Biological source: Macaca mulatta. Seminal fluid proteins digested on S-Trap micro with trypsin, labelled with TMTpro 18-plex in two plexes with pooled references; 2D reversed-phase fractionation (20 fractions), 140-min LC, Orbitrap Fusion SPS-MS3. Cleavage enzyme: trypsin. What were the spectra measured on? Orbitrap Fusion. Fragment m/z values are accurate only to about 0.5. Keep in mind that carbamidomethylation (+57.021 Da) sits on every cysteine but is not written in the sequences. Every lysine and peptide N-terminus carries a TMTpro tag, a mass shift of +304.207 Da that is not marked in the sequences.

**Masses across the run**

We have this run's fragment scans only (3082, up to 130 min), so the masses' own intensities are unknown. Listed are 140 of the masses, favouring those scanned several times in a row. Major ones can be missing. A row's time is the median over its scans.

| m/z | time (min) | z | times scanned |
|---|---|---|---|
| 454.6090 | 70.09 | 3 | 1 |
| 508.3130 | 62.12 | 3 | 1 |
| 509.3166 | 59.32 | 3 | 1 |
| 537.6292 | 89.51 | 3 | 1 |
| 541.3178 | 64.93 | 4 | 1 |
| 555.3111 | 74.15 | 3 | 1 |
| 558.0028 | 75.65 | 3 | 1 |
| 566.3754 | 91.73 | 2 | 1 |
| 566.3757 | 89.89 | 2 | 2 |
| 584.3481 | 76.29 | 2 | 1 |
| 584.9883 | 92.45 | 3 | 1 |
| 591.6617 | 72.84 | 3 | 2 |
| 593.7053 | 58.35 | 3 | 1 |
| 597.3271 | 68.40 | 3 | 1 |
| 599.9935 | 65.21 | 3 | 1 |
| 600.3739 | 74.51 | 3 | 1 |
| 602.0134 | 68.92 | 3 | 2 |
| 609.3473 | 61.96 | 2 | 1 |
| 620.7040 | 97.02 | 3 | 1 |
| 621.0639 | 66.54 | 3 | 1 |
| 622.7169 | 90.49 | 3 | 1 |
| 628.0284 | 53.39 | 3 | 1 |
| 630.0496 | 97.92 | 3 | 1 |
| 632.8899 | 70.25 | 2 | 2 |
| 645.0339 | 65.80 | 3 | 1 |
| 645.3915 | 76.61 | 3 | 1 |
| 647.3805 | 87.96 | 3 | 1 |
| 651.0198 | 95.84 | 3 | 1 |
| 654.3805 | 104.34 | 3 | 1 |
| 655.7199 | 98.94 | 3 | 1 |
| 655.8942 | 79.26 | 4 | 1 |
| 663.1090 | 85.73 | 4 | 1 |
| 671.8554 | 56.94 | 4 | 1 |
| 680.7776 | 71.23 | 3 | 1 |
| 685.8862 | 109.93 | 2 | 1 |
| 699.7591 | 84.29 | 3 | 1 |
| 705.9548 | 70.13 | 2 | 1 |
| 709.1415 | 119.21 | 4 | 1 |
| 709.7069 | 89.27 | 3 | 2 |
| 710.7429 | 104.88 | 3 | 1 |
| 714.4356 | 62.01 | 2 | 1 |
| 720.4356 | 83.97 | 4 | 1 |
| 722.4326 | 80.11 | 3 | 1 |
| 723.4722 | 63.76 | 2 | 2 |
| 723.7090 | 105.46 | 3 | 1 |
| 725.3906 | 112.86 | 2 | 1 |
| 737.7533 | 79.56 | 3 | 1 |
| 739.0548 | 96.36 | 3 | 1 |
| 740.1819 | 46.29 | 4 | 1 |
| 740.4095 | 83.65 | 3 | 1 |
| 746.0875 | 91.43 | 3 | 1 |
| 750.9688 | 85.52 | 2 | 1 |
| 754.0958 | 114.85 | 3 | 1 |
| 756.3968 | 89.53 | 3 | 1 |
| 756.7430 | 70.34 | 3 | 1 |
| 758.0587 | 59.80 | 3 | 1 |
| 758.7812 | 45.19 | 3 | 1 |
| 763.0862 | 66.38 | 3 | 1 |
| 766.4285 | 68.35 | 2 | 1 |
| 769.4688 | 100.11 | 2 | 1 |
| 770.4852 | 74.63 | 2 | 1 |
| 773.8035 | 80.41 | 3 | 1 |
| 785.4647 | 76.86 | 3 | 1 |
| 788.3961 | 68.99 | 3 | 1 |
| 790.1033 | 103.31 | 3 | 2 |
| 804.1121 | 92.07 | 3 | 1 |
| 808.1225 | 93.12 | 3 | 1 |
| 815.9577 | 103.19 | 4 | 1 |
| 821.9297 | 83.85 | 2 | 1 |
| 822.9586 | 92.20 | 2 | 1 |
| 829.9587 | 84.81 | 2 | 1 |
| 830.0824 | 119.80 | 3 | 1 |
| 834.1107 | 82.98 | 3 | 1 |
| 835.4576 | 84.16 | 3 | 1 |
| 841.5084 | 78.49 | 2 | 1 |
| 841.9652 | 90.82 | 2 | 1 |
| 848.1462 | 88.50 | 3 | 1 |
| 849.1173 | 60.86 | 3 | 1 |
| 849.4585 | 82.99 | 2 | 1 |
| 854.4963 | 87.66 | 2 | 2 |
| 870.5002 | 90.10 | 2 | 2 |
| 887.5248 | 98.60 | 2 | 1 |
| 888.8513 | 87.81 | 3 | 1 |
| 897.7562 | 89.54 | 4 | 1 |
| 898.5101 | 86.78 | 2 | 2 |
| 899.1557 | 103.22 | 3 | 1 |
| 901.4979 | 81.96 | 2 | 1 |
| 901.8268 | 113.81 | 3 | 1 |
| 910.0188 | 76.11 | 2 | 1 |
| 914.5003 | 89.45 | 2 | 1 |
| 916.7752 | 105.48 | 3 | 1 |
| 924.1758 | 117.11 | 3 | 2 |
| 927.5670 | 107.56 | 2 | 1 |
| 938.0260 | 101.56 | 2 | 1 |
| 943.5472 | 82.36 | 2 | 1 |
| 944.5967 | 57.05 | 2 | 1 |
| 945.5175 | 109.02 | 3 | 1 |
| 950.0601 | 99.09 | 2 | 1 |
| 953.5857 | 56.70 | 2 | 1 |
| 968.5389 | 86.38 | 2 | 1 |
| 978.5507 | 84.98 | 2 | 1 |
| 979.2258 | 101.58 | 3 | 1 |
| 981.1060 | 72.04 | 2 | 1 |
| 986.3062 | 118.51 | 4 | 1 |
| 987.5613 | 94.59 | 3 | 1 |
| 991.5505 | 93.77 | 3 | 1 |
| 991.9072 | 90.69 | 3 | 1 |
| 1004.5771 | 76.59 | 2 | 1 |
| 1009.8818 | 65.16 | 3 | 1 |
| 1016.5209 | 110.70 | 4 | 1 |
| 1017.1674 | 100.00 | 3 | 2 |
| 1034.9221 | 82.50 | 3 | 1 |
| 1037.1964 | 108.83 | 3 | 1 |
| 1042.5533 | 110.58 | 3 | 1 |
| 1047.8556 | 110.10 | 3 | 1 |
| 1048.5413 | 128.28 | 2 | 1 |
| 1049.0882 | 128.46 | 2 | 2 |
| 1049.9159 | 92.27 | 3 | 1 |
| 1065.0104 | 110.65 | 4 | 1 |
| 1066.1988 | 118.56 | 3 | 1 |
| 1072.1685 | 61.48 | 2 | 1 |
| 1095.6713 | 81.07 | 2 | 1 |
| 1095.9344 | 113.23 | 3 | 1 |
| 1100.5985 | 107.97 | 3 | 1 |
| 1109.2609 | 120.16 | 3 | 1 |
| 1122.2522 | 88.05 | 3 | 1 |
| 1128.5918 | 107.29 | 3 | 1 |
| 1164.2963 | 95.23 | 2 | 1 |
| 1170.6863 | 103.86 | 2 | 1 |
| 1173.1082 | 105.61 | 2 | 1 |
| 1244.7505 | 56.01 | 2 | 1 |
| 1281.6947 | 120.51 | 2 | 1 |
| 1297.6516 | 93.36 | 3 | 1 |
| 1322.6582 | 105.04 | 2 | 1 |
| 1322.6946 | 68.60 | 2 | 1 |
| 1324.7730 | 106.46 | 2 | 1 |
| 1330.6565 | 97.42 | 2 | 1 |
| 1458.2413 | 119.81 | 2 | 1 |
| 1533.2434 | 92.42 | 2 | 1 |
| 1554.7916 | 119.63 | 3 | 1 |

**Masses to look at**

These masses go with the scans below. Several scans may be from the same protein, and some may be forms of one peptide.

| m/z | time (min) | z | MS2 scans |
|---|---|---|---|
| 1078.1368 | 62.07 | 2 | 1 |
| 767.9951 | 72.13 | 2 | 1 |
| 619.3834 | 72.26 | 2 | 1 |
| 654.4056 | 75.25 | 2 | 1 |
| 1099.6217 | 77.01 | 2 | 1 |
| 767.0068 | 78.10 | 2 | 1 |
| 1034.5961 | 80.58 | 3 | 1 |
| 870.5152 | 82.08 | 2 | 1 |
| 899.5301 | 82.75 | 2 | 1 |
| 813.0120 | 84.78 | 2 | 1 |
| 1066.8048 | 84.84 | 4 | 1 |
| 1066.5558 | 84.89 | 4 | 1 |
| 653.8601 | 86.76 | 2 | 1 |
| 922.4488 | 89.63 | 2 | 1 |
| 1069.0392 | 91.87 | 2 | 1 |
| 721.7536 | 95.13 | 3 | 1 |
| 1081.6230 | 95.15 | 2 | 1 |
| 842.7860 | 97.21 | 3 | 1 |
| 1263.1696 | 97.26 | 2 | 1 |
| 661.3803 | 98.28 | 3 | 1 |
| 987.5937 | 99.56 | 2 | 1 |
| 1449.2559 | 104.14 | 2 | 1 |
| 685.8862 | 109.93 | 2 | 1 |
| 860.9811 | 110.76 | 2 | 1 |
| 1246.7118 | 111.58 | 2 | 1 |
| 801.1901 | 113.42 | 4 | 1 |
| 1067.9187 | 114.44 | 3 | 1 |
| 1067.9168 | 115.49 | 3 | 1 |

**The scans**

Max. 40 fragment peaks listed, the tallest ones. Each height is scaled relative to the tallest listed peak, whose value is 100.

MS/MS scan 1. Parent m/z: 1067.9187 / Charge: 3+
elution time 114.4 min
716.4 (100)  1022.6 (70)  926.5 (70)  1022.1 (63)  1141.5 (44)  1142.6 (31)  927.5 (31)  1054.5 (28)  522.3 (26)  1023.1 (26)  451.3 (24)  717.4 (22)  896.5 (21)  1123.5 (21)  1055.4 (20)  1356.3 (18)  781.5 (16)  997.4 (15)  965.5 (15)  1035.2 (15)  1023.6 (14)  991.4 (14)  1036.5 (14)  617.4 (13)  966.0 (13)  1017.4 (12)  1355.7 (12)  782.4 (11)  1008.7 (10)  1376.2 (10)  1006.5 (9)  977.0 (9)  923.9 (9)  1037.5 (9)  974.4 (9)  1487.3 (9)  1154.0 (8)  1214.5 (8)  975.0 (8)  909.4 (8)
Marked peaks: 451.3 [y1], 522.3 [y2], 617.4 [b3], 716.4 [b4], 717.4 [b4 iso1], 781.5 [y4], 896.5 [y5], 909.4 [b6-NH3], 923.9 [b14 2+], 926.5 [b6], 927.5 [b6 iso1], 965.5 [b15-H2O 2+], 974.4 [b15 2+], 997.4 [y6], 1022.1 [b16-H2O 2+], 1036.5 [y7-H2O], 1037.5 [y7-H2O iso1], 1054.5 [y7], 1055.4 [y7 iso1], 1123.5 [y8-H2O], 1141.5 [y8], 1142.6 [y8 iso1], 1154.0 [b19 2+], 1355.7 [y10], 1376.2 [b23 2+]
Best match: AQLVPLPPSTYVEFTISGTDCVAK
How sure: firm
Protein: Alpha-2-HS-glycoprotein (EGK_11811, G7MJ30)

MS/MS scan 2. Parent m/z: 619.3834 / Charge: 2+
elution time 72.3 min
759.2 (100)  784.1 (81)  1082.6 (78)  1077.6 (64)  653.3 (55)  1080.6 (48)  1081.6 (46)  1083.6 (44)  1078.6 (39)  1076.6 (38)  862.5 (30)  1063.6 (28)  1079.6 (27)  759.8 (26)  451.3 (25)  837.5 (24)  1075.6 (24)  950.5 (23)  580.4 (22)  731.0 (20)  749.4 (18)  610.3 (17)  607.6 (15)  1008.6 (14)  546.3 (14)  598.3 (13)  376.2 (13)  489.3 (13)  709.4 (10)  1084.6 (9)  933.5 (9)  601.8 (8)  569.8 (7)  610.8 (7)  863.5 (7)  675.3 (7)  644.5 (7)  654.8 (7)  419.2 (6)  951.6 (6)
Marked peaks: 376.2 [b1], 489.3 [b2], 546.3 [b3], 610.3 [precursor-H2O 2+], 675.3 [y5-NH3], 709.4 [b4], 749.4 [y6], 837.5 [b5], 862.5 [y7], 863.5 [y7 iso1], 933.5 [b6-NH3], 950.5 [b6], 951.6 [b6 iso1], 1063.6 [b7]
Best match: ALGYQLLR
How sure: firm
Protein: Peptidase M20 domain containing 1 (PM20D1, A0A5F7ZJ41)

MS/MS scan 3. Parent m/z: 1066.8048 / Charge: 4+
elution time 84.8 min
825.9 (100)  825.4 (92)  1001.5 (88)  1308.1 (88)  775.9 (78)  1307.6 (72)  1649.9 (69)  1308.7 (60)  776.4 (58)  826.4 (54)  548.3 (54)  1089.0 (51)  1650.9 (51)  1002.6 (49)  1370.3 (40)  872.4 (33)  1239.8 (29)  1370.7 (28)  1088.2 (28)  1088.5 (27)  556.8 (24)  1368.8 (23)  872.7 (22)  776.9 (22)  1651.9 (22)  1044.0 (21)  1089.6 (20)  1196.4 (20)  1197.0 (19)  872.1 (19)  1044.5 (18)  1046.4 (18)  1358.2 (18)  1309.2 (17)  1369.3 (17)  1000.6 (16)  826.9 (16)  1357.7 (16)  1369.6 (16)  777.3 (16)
Marked peaks: 548.3 [y2], 556.8 [b4 2+], 775.9 [b7 2+], 776.4 [y4], 825.4 [b8 2+], 872.4 [y18 3+], 1000.6 [y12 2+], 1001.5 [y6], 1002.6 [y6 iso1], 1044.0 [y13 2+], 1088.5 [b20 3+], 1239.8 [b24 3+], 1307.6 [b17 2+], 1308.1 [y18 2+], 1358.2 [y19 2+], 1649.9 [b8], 1650.9 [y9], 1651.9 [y9 iso1]
Best match: KLFDYCDVPQ[+0.9840]CAASSFDCGKPQVEPK
How sure: tentative
Not ruled out: KLFDYCDVPQCAASSFDCGKPQ[+0.9840]VEPK, speculative
Positional isomers that this scan does not fully resolve.
Protein: Plasminogen (PLG, P12545), if the peptide is right

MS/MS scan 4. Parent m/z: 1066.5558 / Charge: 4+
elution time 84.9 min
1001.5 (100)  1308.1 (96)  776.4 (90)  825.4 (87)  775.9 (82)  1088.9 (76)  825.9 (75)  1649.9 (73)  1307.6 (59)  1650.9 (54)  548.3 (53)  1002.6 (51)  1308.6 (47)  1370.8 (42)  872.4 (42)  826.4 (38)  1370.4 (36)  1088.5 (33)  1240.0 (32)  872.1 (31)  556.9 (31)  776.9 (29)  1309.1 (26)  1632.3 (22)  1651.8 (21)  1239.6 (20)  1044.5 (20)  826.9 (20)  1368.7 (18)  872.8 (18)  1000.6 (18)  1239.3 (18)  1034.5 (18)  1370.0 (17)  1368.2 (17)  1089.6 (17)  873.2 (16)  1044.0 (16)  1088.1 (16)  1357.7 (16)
Marked peaks: 548.3 [y2], 556.9 [b4 2+], 775.9 [b7 2+], 776.4 [y4], 825.4 [b8 2+], 872.4 [y18 3+], 1000.6 [y12 2+], 1001.5 [y6], 1002.6 [y6 iso1], 1044.0 [y13 2+], 1088.1 [b20 3+], 1088.9 [b13 2+], 1239.6 [b24 3+], 1308.1 [y18 2+], 1357.7 [y19 2+], 1632.3 [b20 2+], 1649.9 [b8], 1650.9 [y9], 1651.8 [y9 iso1]
Best match: KLFDYCDVPQCAASSFDCGKPQVEPK
How sure: good
Protein: Plasminogen (PLG, P12545)

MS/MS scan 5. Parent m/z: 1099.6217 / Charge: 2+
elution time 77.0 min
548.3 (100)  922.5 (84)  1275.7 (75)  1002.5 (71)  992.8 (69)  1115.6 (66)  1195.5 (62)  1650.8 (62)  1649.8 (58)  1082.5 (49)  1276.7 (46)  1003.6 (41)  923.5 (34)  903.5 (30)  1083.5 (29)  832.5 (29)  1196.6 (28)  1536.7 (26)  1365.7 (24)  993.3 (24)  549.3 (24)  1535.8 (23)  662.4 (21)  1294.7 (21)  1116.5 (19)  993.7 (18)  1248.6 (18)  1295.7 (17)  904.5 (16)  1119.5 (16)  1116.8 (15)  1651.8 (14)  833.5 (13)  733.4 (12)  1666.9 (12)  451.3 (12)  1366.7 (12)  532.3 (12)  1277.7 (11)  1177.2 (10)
Marked peaks: 451.3 [y1], 532.3 [b3], 548.3 [y2], 549.3 [y2 iso1], 662.4 [y3], 733.4 [b6], 832.5 [b7], 833.5 [b7 iso1], 903.5 [b8], 922.5 [y5], 923.5 [y5 iso1], 1002.5 [b9], 1003.6 [b9 iso1], 1082.5 [y6], 1083.5 [y6 iso1], 1115.6 [b10], 1116.5 [b10 iso1], 1195.5 [y7], 1196.6 [y7 iso1], 1275.7 [b11], 1276.7 [b11 iso1], 1294.7 [y8], 1295.7 [y8 iso1], 1365.7 [y9], 1366.7 [y9 iso1], 1535.8 [b13], 1536.7 [b13 iso1], 1649.8 [b14], 1650.8 [b14 iso1]
Best match: GVAGGSVAVLCPYNPK isolated at M+1
How sure: firm
Protein: Polymeric immunoglobulin receptor (PIGR, F6WY82)

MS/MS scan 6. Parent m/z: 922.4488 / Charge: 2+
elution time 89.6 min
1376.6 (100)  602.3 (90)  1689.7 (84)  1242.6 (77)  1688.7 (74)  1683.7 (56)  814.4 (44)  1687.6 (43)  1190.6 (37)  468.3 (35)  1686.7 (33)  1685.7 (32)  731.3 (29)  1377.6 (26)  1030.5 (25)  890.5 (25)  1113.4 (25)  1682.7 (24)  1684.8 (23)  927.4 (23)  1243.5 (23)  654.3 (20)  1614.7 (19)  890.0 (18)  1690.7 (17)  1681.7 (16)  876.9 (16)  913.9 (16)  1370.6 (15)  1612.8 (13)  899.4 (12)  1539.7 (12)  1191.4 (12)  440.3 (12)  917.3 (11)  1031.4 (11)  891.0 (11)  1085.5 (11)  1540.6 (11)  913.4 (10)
Marked peaks: 440.3 [a1], 468.3 [b1], 602.3 [y6], 654.3 [b2], 731.3 [y7], 814.4 [b3], 899.4 [a4 or y8-H2O], 913.4 [precursor-H2O 2+], 917.3 [y8], 927.4 [b4], 1030.5 [y9], 1031.4 [y9 iso1], 1085.5 [a5], 1113.4 [b5], 1190.6 [y10], 1191.4 [y10 iso1], 1242.6 [b6], 1243.5 [b6 iso1], 1370.6 [b8], 1376.6 [y11], 1377.6 [y11 iso1], 1612.8 [b10]
Best match: YWCLWEGAQNGR
How sure: firm
Protein: Polymeric immunoglobulin receptor (PIGR, F6WY82)

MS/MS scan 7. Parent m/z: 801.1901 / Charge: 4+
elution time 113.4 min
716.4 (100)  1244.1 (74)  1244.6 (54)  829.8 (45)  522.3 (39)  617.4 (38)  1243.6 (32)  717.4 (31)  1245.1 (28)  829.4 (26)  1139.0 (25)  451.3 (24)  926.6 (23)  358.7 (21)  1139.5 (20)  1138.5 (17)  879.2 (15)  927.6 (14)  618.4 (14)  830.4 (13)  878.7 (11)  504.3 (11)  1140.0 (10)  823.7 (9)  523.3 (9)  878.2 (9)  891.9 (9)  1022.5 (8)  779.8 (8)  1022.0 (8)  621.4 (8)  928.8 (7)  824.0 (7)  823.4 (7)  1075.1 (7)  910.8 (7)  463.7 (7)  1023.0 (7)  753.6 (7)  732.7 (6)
The same neutral mass as scan 1, in a different charge state. The peaks in common include that scan's b3, b4, b6, y1 and y2.
Marked peaks: 358.7 [b4 2+], 451.3 [y1], 463.7 [b6 2+], 504.3 [b2], 522.3 [y2], 523.3 [y2 iso1], 617.4 [b3], 618.4 [b3 iso1], 621.4 [y3], 716.4 [b4], 717.4 [b4 iso1], 926.6 [b6], 927.6 [b6 iso1], 1022.0 [b16-H2O 2+], 1139.0 [y18 2+], 1244.1 [y20 2+]
Best match: AQLVPLPPSTYVEFTISGTDCVAK
How sure: good
Protein: Alpha-2-HS-glycoprotein (EGK_11811, G7MJ30)

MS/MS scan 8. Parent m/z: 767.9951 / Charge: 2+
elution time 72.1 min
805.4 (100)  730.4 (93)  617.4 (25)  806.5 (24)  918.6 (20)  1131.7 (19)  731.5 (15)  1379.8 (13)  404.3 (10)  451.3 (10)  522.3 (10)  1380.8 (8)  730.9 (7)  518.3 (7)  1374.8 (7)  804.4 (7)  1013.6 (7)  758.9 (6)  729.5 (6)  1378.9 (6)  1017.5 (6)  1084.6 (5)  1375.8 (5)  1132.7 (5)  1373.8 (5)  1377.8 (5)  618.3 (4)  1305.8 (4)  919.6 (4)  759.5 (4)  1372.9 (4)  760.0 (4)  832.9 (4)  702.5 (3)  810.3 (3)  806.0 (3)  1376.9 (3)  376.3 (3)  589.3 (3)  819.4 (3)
Marked peaks: 376.3 [a1], 404.3 [b1], 451.3 [y1], 518.3 [b2], 522.3 [y2], 589.3 [a3], 617.4 [b3], 618.3 [b3 iso1], 702.5 [a4], 730.4 [b4], 805.4 [y5], 918.6 [y6], 919.6 [y6 iso1], 1013.6 [b7], 1017.5 [y7], 1084.6 [b8], 1131.7 [y8], 1132.7 [y8 iso1]
Best match: VNVIPSVAK
How sure: firm
Protein: Peptidase M20 domain containing 1 (PM20D1, A0A5F7ZJ41)

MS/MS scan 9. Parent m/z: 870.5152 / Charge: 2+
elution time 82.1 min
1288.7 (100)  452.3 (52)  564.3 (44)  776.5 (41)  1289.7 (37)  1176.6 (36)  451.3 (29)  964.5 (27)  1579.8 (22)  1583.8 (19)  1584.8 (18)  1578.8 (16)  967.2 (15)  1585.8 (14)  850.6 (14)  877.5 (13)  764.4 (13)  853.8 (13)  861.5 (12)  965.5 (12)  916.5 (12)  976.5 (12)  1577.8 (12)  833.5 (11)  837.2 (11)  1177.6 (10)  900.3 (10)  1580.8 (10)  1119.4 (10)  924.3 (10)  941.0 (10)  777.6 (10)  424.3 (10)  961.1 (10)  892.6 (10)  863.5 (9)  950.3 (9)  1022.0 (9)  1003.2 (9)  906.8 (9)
Marked peaks: 424.3 [a1], 451.3 [y1], 452.3 [b1], 564.3 [y2], 764.4 [b4], 776.5 [y4], 777.6 [y4 iso1], 861.5 [precursor-H2O 2+], 863.5 [y5], 877.5 [b5], 964.5 [b6], 965.5 [b6 iso1], 976.5 [y6], 1176.6 [b8], 1177.6 [b8 iso1], 1288.7 [y9]
Best match: FPSQLSPDLK
How sure: firm
Protein: a variant or close relative of cAMP-dependent protein kinase catalytic subunit alpha (PRKACA, A0A1D5R1I4)

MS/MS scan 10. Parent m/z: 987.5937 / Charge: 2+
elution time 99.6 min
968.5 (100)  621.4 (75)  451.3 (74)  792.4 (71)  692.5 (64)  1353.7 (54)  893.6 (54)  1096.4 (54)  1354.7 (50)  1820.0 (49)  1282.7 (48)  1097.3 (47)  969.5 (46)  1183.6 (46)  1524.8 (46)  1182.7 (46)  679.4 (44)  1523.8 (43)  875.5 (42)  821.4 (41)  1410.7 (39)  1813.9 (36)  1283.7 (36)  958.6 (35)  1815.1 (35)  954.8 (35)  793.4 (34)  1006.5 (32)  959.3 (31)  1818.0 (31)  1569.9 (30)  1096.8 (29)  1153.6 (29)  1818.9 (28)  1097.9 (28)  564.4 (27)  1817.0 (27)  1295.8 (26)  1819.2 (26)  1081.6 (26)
Marked peaks: 451.3 [y1], 564.4 [y2], 621.4 [y3], 679.4 [b4], 692.5 [y4], 792.4 [b5], 793.4 [b5 iso1], 821.4 [y5], 875.5 [b6-H2O], 893.6 [b6], 968.5 [y6], 969.5 [y6 iso1], 1006.5 [b7], 1081.6 [y7], 1153.6 [b8], 1182.7 [y8], 1282.7 [b9], 1283.7 [b9 iso1], 1295.8 [y9], 1353.7 [b10], 1354.7 [b10 iso1], 1410.7 [b11], 1523.8 [b12], 1524.8 [b12 iso1]
Best match: TTTALTIFEAGIK
How sure: firm
Protein: Peptidase M20 domain containing 1 (PM20D1, A0A5F7ZJ41)

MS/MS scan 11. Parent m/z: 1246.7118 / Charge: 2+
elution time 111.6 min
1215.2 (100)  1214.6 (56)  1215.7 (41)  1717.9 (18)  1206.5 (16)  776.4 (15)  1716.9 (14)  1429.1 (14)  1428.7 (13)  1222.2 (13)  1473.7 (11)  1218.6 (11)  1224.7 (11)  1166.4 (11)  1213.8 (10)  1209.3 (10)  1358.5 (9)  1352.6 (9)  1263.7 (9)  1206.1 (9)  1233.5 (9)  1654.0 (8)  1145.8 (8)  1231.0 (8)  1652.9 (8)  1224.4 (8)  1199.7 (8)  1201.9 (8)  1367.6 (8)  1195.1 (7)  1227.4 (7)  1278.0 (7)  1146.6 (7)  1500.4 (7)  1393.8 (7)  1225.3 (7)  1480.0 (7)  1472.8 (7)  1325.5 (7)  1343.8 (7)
Marked peaks: 776.4 [b4], 1213.8 [b8-NH3], 1343.8 [b9], 1473.7 [b10-NH3], 1716.9 [y16], 1717.9 [y16 iso1]
Best match: LEQTPM[+15.9949]PIIFGSGTLVTVLR
How sure: tentative
Protein: Peptidase M20 domain containing 1 (PM20D1, A0A5F7ZJ41), if the peptide is right

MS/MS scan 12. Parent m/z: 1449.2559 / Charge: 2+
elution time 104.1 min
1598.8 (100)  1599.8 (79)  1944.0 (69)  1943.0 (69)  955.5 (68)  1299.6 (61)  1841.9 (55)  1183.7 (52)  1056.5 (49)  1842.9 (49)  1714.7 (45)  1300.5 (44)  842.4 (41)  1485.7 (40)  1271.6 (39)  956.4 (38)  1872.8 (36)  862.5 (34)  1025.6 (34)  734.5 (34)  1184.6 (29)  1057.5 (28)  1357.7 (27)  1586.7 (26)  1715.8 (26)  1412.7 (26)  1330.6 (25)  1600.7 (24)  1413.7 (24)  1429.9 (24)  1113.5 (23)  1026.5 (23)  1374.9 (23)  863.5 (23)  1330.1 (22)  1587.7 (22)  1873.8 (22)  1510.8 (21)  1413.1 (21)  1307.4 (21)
Marked peaks: 734.5 [y4], 842.4 [b4], 862.5 [y6], 863.5 [y6 iso1], 955.5 [b5], 956.4 [b5 iso1], 1025.6 [y7], 1026.5 [y7 iso1], 1056.5 [b6], 1057.5 [b6 iso1], 1113.5 [b7], 1183.7 [y9], 1184.6 [y9 iso1], 1271.6 [a8], 1299.6 [b8], 1300.5 [b8 iso1], 1412.7 [y11], 1485.7 [b10], 1586.7 [b11], 1587.7 [b11 iso1], 1598.8 [y13], 1599.8 [y13 iso1], 1714.7 [b12], 1715.8 [b12 iso1], 1841.9 [y15], 1842.9 [y15 iso1], 1872.8 [b14], 1873.8 [b14 iso1], 1943.0 [y16], 1944.0 [y16 iso1]
Best match: TECFITGWGETQGTYGAGLLK
How sure: firm
Protein: Plasminogen (PLG, P12545)

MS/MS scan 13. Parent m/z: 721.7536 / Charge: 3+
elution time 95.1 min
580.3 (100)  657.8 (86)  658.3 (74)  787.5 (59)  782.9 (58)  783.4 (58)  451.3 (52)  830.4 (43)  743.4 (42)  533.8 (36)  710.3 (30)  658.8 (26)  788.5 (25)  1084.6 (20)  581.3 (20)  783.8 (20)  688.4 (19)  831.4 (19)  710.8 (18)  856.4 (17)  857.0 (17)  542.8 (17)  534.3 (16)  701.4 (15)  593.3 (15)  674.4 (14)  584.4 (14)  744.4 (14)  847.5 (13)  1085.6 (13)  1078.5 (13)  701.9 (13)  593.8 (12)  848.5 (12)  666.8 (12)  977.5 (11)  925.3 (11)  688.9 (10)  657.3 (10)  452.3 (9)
Marked peaks: 451.3 [y1], 452.3 [y1 iso1], 533.8 [b8-H2O 2+], 542.8 [b8 2+], 580.3 [y2], 581.3 [y2 iso1], 584.4 [b9-H2O 2+], 593.3 [b9 2+], 657.3 [b4-NH3], 657.8 [b10-H2O 2+], 666.8 [b10 2+], 674.4 [b4], 688.4 [y9 2+], 701.4 [b11-H2O 2+], 710.3 [b11 2+], 743.4 [y3], 744.4 [y3 iso1], 782.9 [b12-H2O 2+], 787.5 [b5], 788.5 [b5 iso1], 830.4 [y4], 831.4 [y4 iso1], 847.5 [b13-H2O 2+], 856.4 [b13 2+ or y12-H2O 2+], 977.5 [y5], 1078.5 [y6], 1084.6 [b8], 1085.6 [b8 iso1]
Best match: GAIQIPTVTFSYEK isolated at M+1
How sure: firm
Protein: Peptidase M20 domain containing 1 (PM20D1, A0A5F7ZJ41)

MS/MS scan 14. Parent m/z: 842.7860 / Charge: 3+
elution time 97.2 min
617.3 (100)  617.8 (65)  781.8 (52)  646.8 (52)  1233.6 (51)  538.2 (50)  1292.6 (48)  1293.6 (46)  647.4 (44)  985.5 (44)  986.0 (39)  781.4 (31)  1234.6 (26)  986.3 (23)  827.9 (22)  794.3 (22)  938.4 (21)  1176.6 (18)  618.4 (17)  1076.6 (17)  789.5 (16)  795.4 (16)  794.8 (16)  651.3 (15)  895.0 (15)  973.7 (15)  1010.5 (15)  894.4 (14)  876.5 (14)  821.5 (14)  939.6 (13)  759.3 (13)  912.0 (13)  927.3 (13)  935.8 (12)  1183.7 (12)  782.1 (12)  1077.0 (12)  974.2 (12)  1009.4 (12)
Marked peaks: 538.2 [y4], 617.3 [b10 2+], 646.8 [y11 2+], 651.3 [y5], 759.3 [b12 2+], 794.3 [b13 2+], 894.4 [b15 2+], 938.4 [y8], 939.6 [y8 iso1], 985.5 [b17-H2O 2+], 1009.4 [y9], 1176.6 [b20 2+], 1233.6 [b10], 1234.6 [b10 iso1], 1292.6 [y11], 1293.6 [y11 iso1]
Best match: AILQSGSSNAPWAVTSLYEAR isolated at M+1
How sure: fair
Not ruled out: AILQSGSSN[+0.9840]APWAVTSLYEAR, speculative
The 1 Da shift has two readings: isotope or deamidation.
Protein: Carboxylic ester hydrolase (BCHE, H9FXZ3)

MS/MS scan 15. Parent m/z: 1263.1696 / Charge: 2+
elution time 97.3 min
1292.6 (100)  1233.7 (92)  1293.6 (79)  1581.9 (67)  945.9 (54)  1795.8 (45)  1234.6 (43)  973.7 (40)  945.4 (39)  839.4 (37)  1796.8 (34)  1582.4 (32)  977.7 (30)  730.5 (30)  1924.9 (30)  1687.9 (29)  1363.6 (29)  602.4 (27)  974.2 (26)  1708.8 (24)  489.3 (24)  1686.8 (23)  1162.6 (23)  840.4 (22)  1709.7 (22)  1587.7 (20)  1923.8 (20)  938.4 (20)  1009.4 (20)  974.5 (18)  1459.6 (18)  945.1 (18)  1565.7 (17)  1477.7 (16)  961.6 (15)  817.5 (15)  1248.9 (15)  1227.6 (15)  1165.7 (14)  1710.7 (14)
Marked peaks: 489.3 [b2], 602.4 [b3], 730.5 [b4], 817.5 [b5], 839.4 [y7], 840.4 [y7 iso1], 938.4 [y8], 961.6 [b7], 1009.4 [y9], 1162.6 [b9], 1233.7 [b10], 1234.6 [b10 iso1], 1292.6 [y11], 1293.6 [y11 iso1], 1363.6 [y12], 1477.7 [y13], 1587.7 [b13], 1686.8 [b14], 1687.9 [b14 iso1], 1708.8 [y16], 1709.7 [y16 iso1], 1795.8 [y17], 1796.8 [y17 iso1], 1923.8 [y18], 1924.9 [y18 iso1]
Best match: AILQSGSSNAPWAVTSLYEAR
How sure: firm
Protein: Carboxylic ester hydrolase (BCHE, H9FXZ3)

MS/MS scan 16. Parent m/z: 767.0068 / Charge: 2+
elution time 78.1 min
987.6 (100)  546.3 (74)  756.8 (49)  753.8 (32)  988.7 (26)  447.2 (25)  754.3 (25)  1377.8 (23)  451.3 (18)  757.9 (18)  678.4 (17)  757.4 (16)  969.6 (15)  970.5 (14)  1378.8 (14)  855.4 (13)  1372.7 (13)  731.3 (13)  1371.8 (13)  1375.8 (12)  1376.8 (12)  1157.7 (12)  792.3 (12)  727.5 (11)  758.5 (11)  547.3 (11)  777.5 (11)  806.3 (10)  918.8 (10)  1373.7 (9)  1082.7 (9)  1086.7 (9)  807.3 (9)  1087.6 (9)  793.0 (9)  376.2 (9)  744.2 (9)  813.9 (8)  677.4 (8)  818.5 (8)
Marked peaks: 376.2 [b1], 447.2 [b2], 451.3 [y1], 546.3 [b3], 678.4 [y3], 777.5 [y4], 855.4 [b6], 969.6 [b7], 987.6 [y6], 988.7 [y6 iso1], 1082.7 [b8], 1086.7 [y7], 1157.7 [y8]
Best match: AAVPIVNLK
How sure: firm
Protein: Collagen type XVIII alpha 1 chain (COL18A1, F7GIS1)

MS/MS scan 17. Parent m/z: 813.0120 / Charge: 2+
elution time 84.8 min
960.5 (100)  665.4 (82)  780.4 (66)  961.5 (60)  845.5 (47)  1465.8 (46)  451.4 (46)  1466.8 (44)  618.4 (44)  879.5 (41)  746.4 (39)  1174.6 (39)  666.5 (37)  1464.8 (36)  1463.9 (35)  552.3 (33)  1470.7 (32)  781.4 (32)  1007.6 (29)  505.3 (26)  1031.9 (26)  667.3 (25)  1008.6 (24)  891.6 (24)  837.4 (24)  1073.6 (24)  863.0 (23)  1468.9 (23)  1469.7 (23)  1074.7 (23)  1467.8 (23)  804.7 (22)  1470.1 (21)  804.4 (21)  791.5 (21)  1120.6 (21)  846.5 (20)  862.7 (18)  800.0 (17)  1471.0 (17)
Marked peaks: 451.4 [y1], 505.3 [b2], 552.3 [y2], 618.4 [b3], 665.4 [y3], 666.5 [y3 iso1], 746.4 [b4], 780.4 [y4], 781.4 [y4 iso1], 804.7 [precursor-NH3 2+], 845.5 [b5], 846.5 [b5 iso1], 879.5 [y5], 960.5 [b6], 961.5 [b6 iso1], 1007.6 [y6], 1073.6 [b7], 1120.6 [y7], 1174.6 [b8]
Best match: SLLQVDLTK
How sure: firm
Protein: a variant or close relative of cAMP-dependent protein kinase catalytic subunit alpha (PRKACA, A0A1D5R1I4)

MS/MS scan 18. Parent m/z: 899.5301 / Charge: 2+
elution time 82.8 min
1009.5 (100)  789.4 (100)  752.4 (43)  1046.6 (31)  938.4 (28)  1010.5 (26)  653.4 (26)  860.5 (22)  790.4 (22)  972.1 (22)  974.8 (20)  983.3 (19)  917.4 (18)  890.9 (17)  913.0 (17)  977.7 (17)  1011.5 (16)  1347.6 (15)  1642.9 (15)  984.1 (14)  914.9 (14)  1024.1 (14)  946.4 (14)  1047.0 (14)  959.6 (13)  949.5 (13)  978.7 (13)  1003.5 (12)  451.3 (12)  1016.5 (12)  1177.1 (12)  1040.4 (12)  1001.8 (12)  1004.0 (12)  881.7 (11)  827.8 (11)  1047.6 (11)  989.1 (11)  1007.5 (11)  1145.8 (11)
Marked peaks: 451.3 [y1], 653.4 [b3], 752.4 [b4], 789.4 [y5], 790.4 [y5 iso1], 860.5 [y6], 938.4 [b5], 1009.5 [b6], 1010.5 [b6 iso1], 1046.6 [y7], 1145.8 [y8], 1347.6 [b10]
Best match: NAYVWAPGALK
How sure: firm
Protein: Epididymal protein 3A (EDDM3A, F7AJB1)

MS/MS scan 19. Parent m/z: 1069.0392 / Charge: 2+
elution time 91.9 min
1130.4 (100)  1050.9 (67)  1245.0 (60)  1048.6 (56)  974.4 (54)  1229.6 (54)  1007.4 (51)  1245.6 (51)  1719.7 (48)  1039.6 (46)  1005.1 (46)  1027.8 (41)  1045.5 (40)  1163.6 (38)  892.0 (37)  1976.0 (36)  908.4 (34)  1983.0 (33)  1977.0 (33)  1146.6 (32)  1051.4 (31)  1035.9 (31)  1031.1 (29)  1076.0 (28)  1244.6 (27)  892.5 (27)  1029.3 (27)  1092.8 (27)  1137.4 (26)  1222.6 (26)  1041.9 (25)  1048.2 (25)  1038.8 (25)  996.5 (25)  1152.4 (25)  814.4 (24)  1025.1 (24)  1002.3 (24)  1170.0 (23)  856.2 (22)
Marked peaks: 814.4 [y7], 908.4 [b5], 974.4 [y8], 1007.4 [b6], 1130.4 [y10], 1163.6 [b8], 1229.6 [y11], 1719.7 [y15]
Best match: LACCVVGVCGPGLWER
How sure: good
Protein: Superoxide dismutase [Cu-Zn] (SOD3, H9FYU6)

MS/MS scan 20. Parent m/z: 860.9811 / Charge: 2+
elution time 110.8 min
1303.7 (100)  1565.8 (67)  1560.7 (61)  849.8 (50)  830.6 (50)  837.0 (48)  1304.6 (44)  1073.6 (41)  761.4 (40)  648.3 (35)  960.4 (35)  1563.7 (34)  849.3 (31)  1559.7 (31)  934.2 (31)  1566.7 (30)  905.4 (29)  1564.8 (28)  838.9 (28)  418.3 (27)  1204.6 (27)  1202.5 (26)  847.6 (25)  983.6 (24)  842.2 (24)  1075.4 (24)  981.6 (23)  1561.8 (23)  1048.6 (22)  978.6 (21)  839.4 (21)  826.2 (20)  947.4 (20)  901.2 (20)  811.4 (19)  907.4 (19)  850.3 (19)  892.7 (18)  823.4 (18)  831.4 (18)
Marked peaks: 418.3 [b1], 648.3 [b3], 761.4 [b4], 947.4 [b5], 960.4 [y7], 1073.6 [y8], 1075.4 [b6], 1202.5 [y9], 1204.6 [b7], 1303.7 [y10], 1304.6 [y10 iso1]
Best match: ITEIWQELTQR
How sure: firm
Protein: Superoxide dismutase [Cu-Zn] (SOD3, H9FYU6)

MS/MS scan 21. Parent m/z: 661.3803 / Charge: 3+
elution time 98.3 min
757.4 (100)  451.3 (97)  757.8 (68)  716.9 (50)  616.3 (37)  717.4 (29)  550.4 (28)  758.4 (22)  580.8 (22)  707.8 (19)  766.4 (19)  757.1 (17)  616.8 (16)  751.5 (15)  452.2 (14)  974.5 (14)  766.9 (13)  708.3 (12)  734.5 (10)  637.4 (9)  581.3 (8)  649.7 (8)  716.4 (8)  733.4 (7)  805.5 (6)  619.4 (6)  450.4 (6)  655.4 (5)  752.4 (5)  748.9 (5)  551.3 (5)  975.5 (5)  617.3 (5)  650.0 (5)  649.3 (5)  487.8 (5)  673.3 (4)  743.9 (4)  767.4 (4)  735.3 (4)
Marked peaks: 451.3 [y1], 452.2 [y1 iso1], 487.8 [b6 2+], 550.4 [y2], 551.3 [y2 iso1], 580.8 [b7 2+], 616.3 [b8 2+], 619.4 [y3-H2O], 637.4 [y3], 673.3 [b9 2+], 707.8 [b10-H2O 2+], 716.4 [b4], 716.9 [b10 2+], 733.4 [y4-H2O], 734.5 [y4-NH3], 735.3 [y4-NH3 iso1], 751.5 [y4], 752.4 [y4 iso1], 757.4 [b11-H2O 2+], 766.4 [b11 2+], 805.5 [y5-NH3], 974.5 [b6], 975.5 [b6 iso1]
Best match: AQLVEEWANSVK
How sure: firm
Protein: Neuroserpin (SERPINI1, F6V360)

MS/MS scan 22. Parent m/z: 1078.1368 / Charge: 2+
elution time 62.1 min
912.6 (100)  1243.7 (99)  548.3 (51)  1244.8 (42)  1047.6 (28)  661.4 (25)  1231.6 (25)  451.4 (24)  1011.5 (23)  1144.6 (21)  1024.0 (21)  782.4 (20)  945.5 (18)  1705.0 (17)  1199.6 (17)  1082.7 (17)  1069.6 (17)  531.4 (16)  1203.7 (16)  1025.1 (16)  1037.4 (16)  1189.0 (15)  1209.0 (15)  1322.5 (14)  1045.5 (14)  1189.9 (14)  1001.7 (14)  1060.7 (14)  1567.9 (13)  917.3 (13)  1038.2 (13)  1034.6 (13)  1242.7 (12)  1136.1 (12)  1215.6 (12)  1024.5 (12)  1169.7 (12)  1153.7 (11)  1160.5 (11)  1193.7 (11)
Marked peaks: 451.4 [y1], 531.4 [b2], 782.4 [b4], 912.6 [y5], 945.5 [b5], 1011.5 [y6], 1082.7 [y7], 1144.6 [b7], 1193.7 [y8-NH3], 1243.7 [b8], 1244.8 [b8 iso1], 1567.9 [b11], 1705.0 [b12]
Best match: LLNHYQAVPNLHK
How sure: firm
Protein: Exostosin-like 2 (EXTL2, A0A5F8AMM9)

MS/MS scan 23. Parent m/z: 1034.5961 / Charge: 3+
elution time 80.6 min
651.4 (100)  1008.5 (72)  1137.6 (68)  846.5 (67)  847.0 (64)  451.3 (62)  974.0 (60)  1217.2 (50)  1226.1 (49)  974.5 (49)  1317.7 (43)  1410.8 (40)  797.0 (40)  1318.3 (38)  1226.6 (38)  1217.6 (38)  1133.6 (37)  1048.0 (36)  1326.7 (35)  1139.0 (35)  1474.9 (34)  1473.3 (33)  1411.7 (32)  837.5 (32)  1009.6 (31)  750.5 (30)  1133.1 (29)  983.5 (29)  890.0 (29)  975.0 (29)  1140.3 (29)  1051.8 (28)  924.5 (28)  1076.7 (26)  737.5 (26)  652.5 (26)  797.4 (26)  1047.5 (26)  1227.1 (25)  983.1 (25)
Marked peaks: 451.3 [y1], 651.4 [y3], 652.5 [y3 iso1], 737.5 [b1], 750.5 [y4], 797.0 [b9 2+], 837.5 [y5], 846.5 [b10 2+], 890.0 [b11 2+], 924.5 [b12-H2O 2+], 983.5 [b13 2+], 1008.5 [y7], 1009.6 [y7 iso1], 1048.0 [b14 2+], 1133.6 [b16 2+], 1137.6 [y8], 1217.2 [b18-H2O 2+], 1226.1 [b18 2+], 1326.7 [b20 2+], 1410.8 [y11], 1411.7 [y11 iso1]
Best match: KSPIFGPQEVSSVEGNSVSIK
How sure: firm
Protein: Polymeric immunoglobulin receptor (PIGR, F6WY82)

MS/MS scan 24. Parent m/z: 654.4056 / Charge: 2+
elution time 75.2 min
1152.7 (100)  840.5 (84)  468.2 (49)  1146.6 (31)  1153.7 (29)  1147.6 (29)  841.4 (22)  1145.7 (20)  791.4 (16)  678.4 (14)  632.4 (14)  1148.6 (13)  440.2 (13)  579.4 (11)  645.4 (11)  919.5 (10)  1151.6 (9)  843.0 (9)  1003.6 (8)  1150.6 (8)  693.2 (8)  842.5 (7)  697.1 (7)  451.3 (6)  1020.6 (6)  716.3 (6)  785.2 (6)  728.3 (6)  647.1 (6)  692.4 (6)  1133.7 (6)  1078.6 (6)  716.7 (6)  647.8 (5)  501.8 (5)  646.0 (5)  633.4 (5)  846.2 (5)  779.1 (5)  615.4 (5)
Marked peaks: 440.2 [a1], 468.2 [b1], 645.4 [precursor-H2O 2+], 678.4 [b3], 791.4 [b4], 840.5 [y7], 841.4 [y7 iso1], 919.5 [b5], 1003.6 [b6-NH3], 1020.6 [b6], 1133.7 [b7]
Best match: YPLIQTLR
How sure: firm
Protein: Chitotriosidase-1 (CHIT1, F7E1Y2)

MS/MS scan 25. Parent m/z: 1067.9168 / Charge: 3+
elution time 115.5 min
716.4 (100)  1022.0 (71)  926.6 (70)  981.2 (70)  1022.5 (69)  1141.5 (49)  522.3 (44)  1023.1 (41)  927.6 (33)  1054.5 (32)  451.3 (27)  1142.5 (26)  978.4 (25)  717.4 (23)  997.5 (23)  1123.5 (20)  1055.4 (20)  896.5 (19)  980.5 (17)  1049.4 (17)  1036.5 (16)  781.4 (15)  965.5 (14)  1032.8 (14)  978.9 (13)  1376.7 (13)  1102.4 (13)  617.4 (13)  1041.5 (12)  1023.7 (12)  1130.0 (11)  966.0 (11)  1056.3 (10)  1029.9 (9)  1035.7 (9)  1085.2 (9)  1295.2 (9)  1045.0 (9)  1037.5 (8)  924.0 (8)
The same neutral mass as scan 7, at another charge, but 2 min later. Recurring here: that scan's b3, b4, b6, y1 and y2.
Marked peaks: 451.3 [y1], 522.3 [y2], 617.4 [b3], 716.4 [b4], 717.4 [b4 iso1], 781.4 [y4], 896.5 [y5], 924.0 [b14 2+], 926.6 [b6], 927.6 [b6 iso1], 965.5 [b15-H2O 2+], 980.5 [y6-NH3], 997.5 [y6], 1022.0 [b16-H2O 2+], 1036.5 [y7-H2O], 1041.5 [y16 2+], 1054.5 [y7], 1055.4 [y7 iso1], 1123.5 [y8-H2O], 1141.5 [y8], 1142.5 [y8 iso1], 1376.7 [b23 2+]
Best match: AQLVPLPPSTYVEFTISGTDCVAK
How sure: firm
Protein: Alpha-2-HS-glycoprotein (EGK_11811, G7MJ30)

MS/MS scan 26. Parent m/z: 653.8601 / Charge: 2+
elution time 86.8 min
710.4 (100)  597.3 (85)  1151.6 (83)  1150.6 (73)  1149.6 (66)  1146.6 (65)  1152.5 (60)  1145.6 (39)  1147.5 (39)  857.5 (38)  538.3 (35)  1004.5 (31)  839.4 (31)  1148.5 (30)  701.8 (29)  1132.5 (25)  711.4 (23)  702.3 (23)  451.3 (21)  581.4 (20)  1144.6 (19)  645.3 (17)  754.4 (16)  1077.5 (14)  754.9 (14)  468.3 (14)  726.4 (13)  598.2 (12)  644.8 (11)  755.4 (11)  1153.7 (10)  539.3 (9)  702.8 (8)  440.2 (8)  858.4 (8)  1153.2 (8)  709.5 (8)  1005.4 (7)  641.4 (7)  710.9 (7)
Marked peaks: 440.2 [a1], 468.3 [b1], 581.4 [b2], 597.3 [y4], 598.2 [y4 iso1], 644.8 [precursor-H2O 2+], 709.5 [y5-NH3], 710.4 [b3], 726.4 [y5], 839.4 [y6], 857.5 [b4], 858.4 [b4 iso1], 1004.5 [b5], 1005.4 [b5 iso1], 1132.5 [b6]
Best match: YLEFFQR
How sure: firm
Protein: Exostosin-like 2 (EXTL2, A0A5F8AMM9)

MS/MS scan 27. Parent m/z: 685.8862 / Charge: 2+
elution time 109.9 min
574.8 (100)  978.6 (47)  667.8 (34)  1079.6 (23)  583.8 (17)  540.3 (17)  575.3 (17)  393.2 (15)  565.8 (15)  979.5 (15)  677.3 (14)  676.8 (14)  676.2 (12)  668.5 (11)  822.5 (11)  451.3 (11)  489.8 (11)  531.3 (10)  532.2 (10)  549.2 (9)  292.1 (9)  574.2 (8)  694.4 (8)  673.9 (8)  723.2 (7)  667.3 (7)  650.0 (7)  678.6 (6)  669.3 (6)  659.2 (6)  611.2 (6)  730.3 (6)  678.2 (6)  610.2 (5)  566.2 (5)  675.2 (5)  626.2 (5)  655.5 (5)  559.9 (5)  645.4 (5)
Marked peaks: 292.1 [y2], 393.2 [y3], 531.3 [y5-H2O], 549.2 [y5], 676.8 [precursor-H2O 2+], 677.3 [y6], 678.2 [y6 iso1], 694.4 [b3], 822.5 [b4], 978.6 [b6], 979.5 [b6 iso1], 1079.6 [b7]
Best match: YILQGVTSW
How sure: firm
Protein: Plasminogen (PLG, P12545)

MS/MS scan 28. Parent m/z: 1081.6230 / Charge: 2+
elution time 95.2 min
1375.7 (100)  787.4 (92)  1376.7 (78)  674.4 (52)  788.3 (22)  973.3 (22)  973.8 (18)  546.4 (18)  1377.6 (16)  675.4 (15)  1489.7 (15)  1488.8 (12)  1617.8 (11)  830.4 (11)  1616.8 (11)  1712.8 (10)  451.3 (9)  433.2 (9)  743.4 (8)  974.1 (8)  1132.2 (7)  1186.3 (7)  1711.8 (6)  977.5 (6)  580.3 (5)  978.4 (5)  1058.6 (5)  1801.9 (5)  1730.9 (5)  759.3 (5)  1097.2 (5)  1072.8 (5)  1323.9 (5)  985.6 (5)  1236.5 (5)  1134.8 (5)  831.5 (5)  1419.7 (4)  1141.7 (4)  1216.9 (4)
Marked peaks: 433.2 [b2], 451.3 [y1], 546.4 [b3], 580.3 [y2], 674.4 [b4], 675.4 [b4 iso1], 743.4 [y3], 759.3 [a5], 787.4 [b5], 788.3 [b5 iso1], 830.4 [y4], 831.5 [y4 iso1], 977.5 [y5], 985.6 [b7], 1072.8 [precursor-H2O 2+], 1375.7 [y9], 1376.7 [y9 iso1], 1419.7 [b11], 1488.8 [y10], 1616.8 [y11], 1617.8 [y11 iso1], 1712.8 [y12-NH3]
Best match: GAIQIPTVTFSYEK
How sure: firm
Protein: Peptidase M20 domain containing 1 (PM20D1, A0A5F7ZJ41)

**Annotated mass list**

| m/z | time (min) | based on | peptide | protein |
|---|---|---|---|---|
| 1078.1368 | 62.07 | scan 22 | LLNHYQAVPNLHK | EXTL2 |
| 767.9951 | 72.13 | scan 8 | VNVIPSVAK | PM20D1 |
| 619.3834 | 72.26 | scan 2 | ALGYQLLR | PM20D1 |
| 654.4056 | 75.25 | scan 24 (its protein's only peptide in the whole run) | YPLIQTLR | CHIT1 (rests on one peptide) |
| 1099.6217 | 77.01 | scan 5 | GVAGGSVAVLCPYNPK isolated at M+1 | PIGR |
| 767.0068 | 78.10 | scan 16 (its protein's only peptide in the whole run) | AAVPIVNLK | COL18A1 (rests on one peptide) |
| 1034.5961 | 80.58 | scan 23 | KSPIFGPQEVSSVEGNSVSIK | PIGR |
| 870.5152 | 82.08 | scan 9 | FPSQLSPDLK | a variant or close relative of PRKACA |
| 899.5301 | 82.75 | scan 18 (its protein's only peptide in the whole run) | NAYVWAPGALK | EDDM3A (rests on one peptide) |
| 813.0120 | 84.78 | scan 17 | SLLQVDLTK | a variant or close relative of PRKACA |
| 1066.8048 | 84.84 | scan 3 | KLFDYCDVPQ[+0.9840]CAASSFDCGKPQVEPK (uncertain) | PLG, if the peptide is right |
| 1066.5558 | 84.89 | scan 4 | KLFDYCDVPQCAASSFDCGKPQVEPK | PLG |
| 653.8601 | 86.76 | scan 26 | YLEFFQR | EXTL2 |
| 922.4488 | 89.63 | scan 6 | YWCLWEGAQNGR | PIGR |
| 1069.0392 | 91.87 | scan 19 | LACCVVGVCGPGLWER | SOD3 |
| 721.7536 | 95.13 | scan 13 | GAIQIPTVTFSYEK isolated at M+1 | PM20D1 |
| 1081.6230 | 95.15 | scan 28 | GAIQIPTVTFSYEK | PM20D1 |
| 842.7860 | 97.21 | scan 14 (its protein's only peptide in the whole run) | AILQSGSSNAPWAVTSLYEAR isolated at M+1 (uncertain) | BCHE (rests on one peptide) |
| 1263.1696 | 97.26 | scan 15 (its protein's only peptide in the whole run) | AILQSGSSNAPWAVTSLYEAR | BCHE (rests on one peptide) |
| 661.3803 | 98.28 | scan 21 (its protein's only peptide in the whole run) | AQLVEEWANSVK | SERPINI1 (rests on one peptide) |
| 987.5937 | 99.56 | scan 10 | TTTALTIFEAGIK | PM20D1 |
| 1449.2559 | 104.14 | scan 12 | TECFITGWGETQGTYGAGLLK | PLG |
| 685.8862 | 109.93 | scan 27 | YILQGVTSW | PLG |
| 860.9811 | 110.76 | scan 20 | ITEIWQELTQR | SOD3 |
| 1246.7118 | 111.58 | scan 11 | LEQTPM[+15.9949]PIIFGSGTLVTVLR (uncertain) | PM20D1, if the peptide is right |
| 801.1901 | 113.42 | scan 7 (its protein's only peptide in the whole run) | AQLVPLPPSTYVEFTISGTDCVAK | Alpha-2-HS-glycoprotein (G7MJ30) (rests on one peptide) |
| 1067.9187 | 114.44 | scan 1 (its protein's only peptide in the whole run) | AQLVPLPPSTYVEFTISGTDCVAK | Alpha-2-HS-glycoprotein (G7MJ30) (rests on one peptide) |
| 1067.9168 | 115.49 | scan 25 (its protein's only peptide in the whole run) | AQLVPLPPSTYVEFTISGTDCVAK | Alpha-2-HS-glycoprotein (G7MJ30) (rests on one peptide) |

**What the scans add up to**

- Scans 2, 8, 10, 13 and 28: 4 peptides of Peptidase M20 domain containing 1 (PM20D1, A0A5F7ZJ41). These scans cover residues 57-70, 336-357 and 406-413 of its 528 residues. Scan 11 may belong here too.
- Scans 4, 12 and 27: 3 peptides of Plasminogen (PLG, P12545). These scans cover residues 550-575, 697-717 and 772-780 of its 810 residues. Scan 3 may belong here too.
- Scans 5, 6 and 23: 3 peptides of Polymeric immunoglobulin receptor (PIGR, F6WY82). These scans cover residues 19-39, 361-376 and 383-394 of its 764 residues.
- Scans 9 and 17: 2 peptides of cAMP-dependent protein kinase catalytic subunit alpha (PRKACA, A0A1D5R1I4) or of its close relatives.
- Scans 19 and 20: 2 peptides of Superoxide dismutase [Cu-Zn] (SOD3, H9FYU6). These scans cover residues 42-52 and 205-220 of its 240 residues.
- Scans 22 and 26: 2 peptides of Exostosin-like 2 (EXTL2, A0A5F8AMM9). These scans cover residues 101-113 and 241-247 of its 349 residues.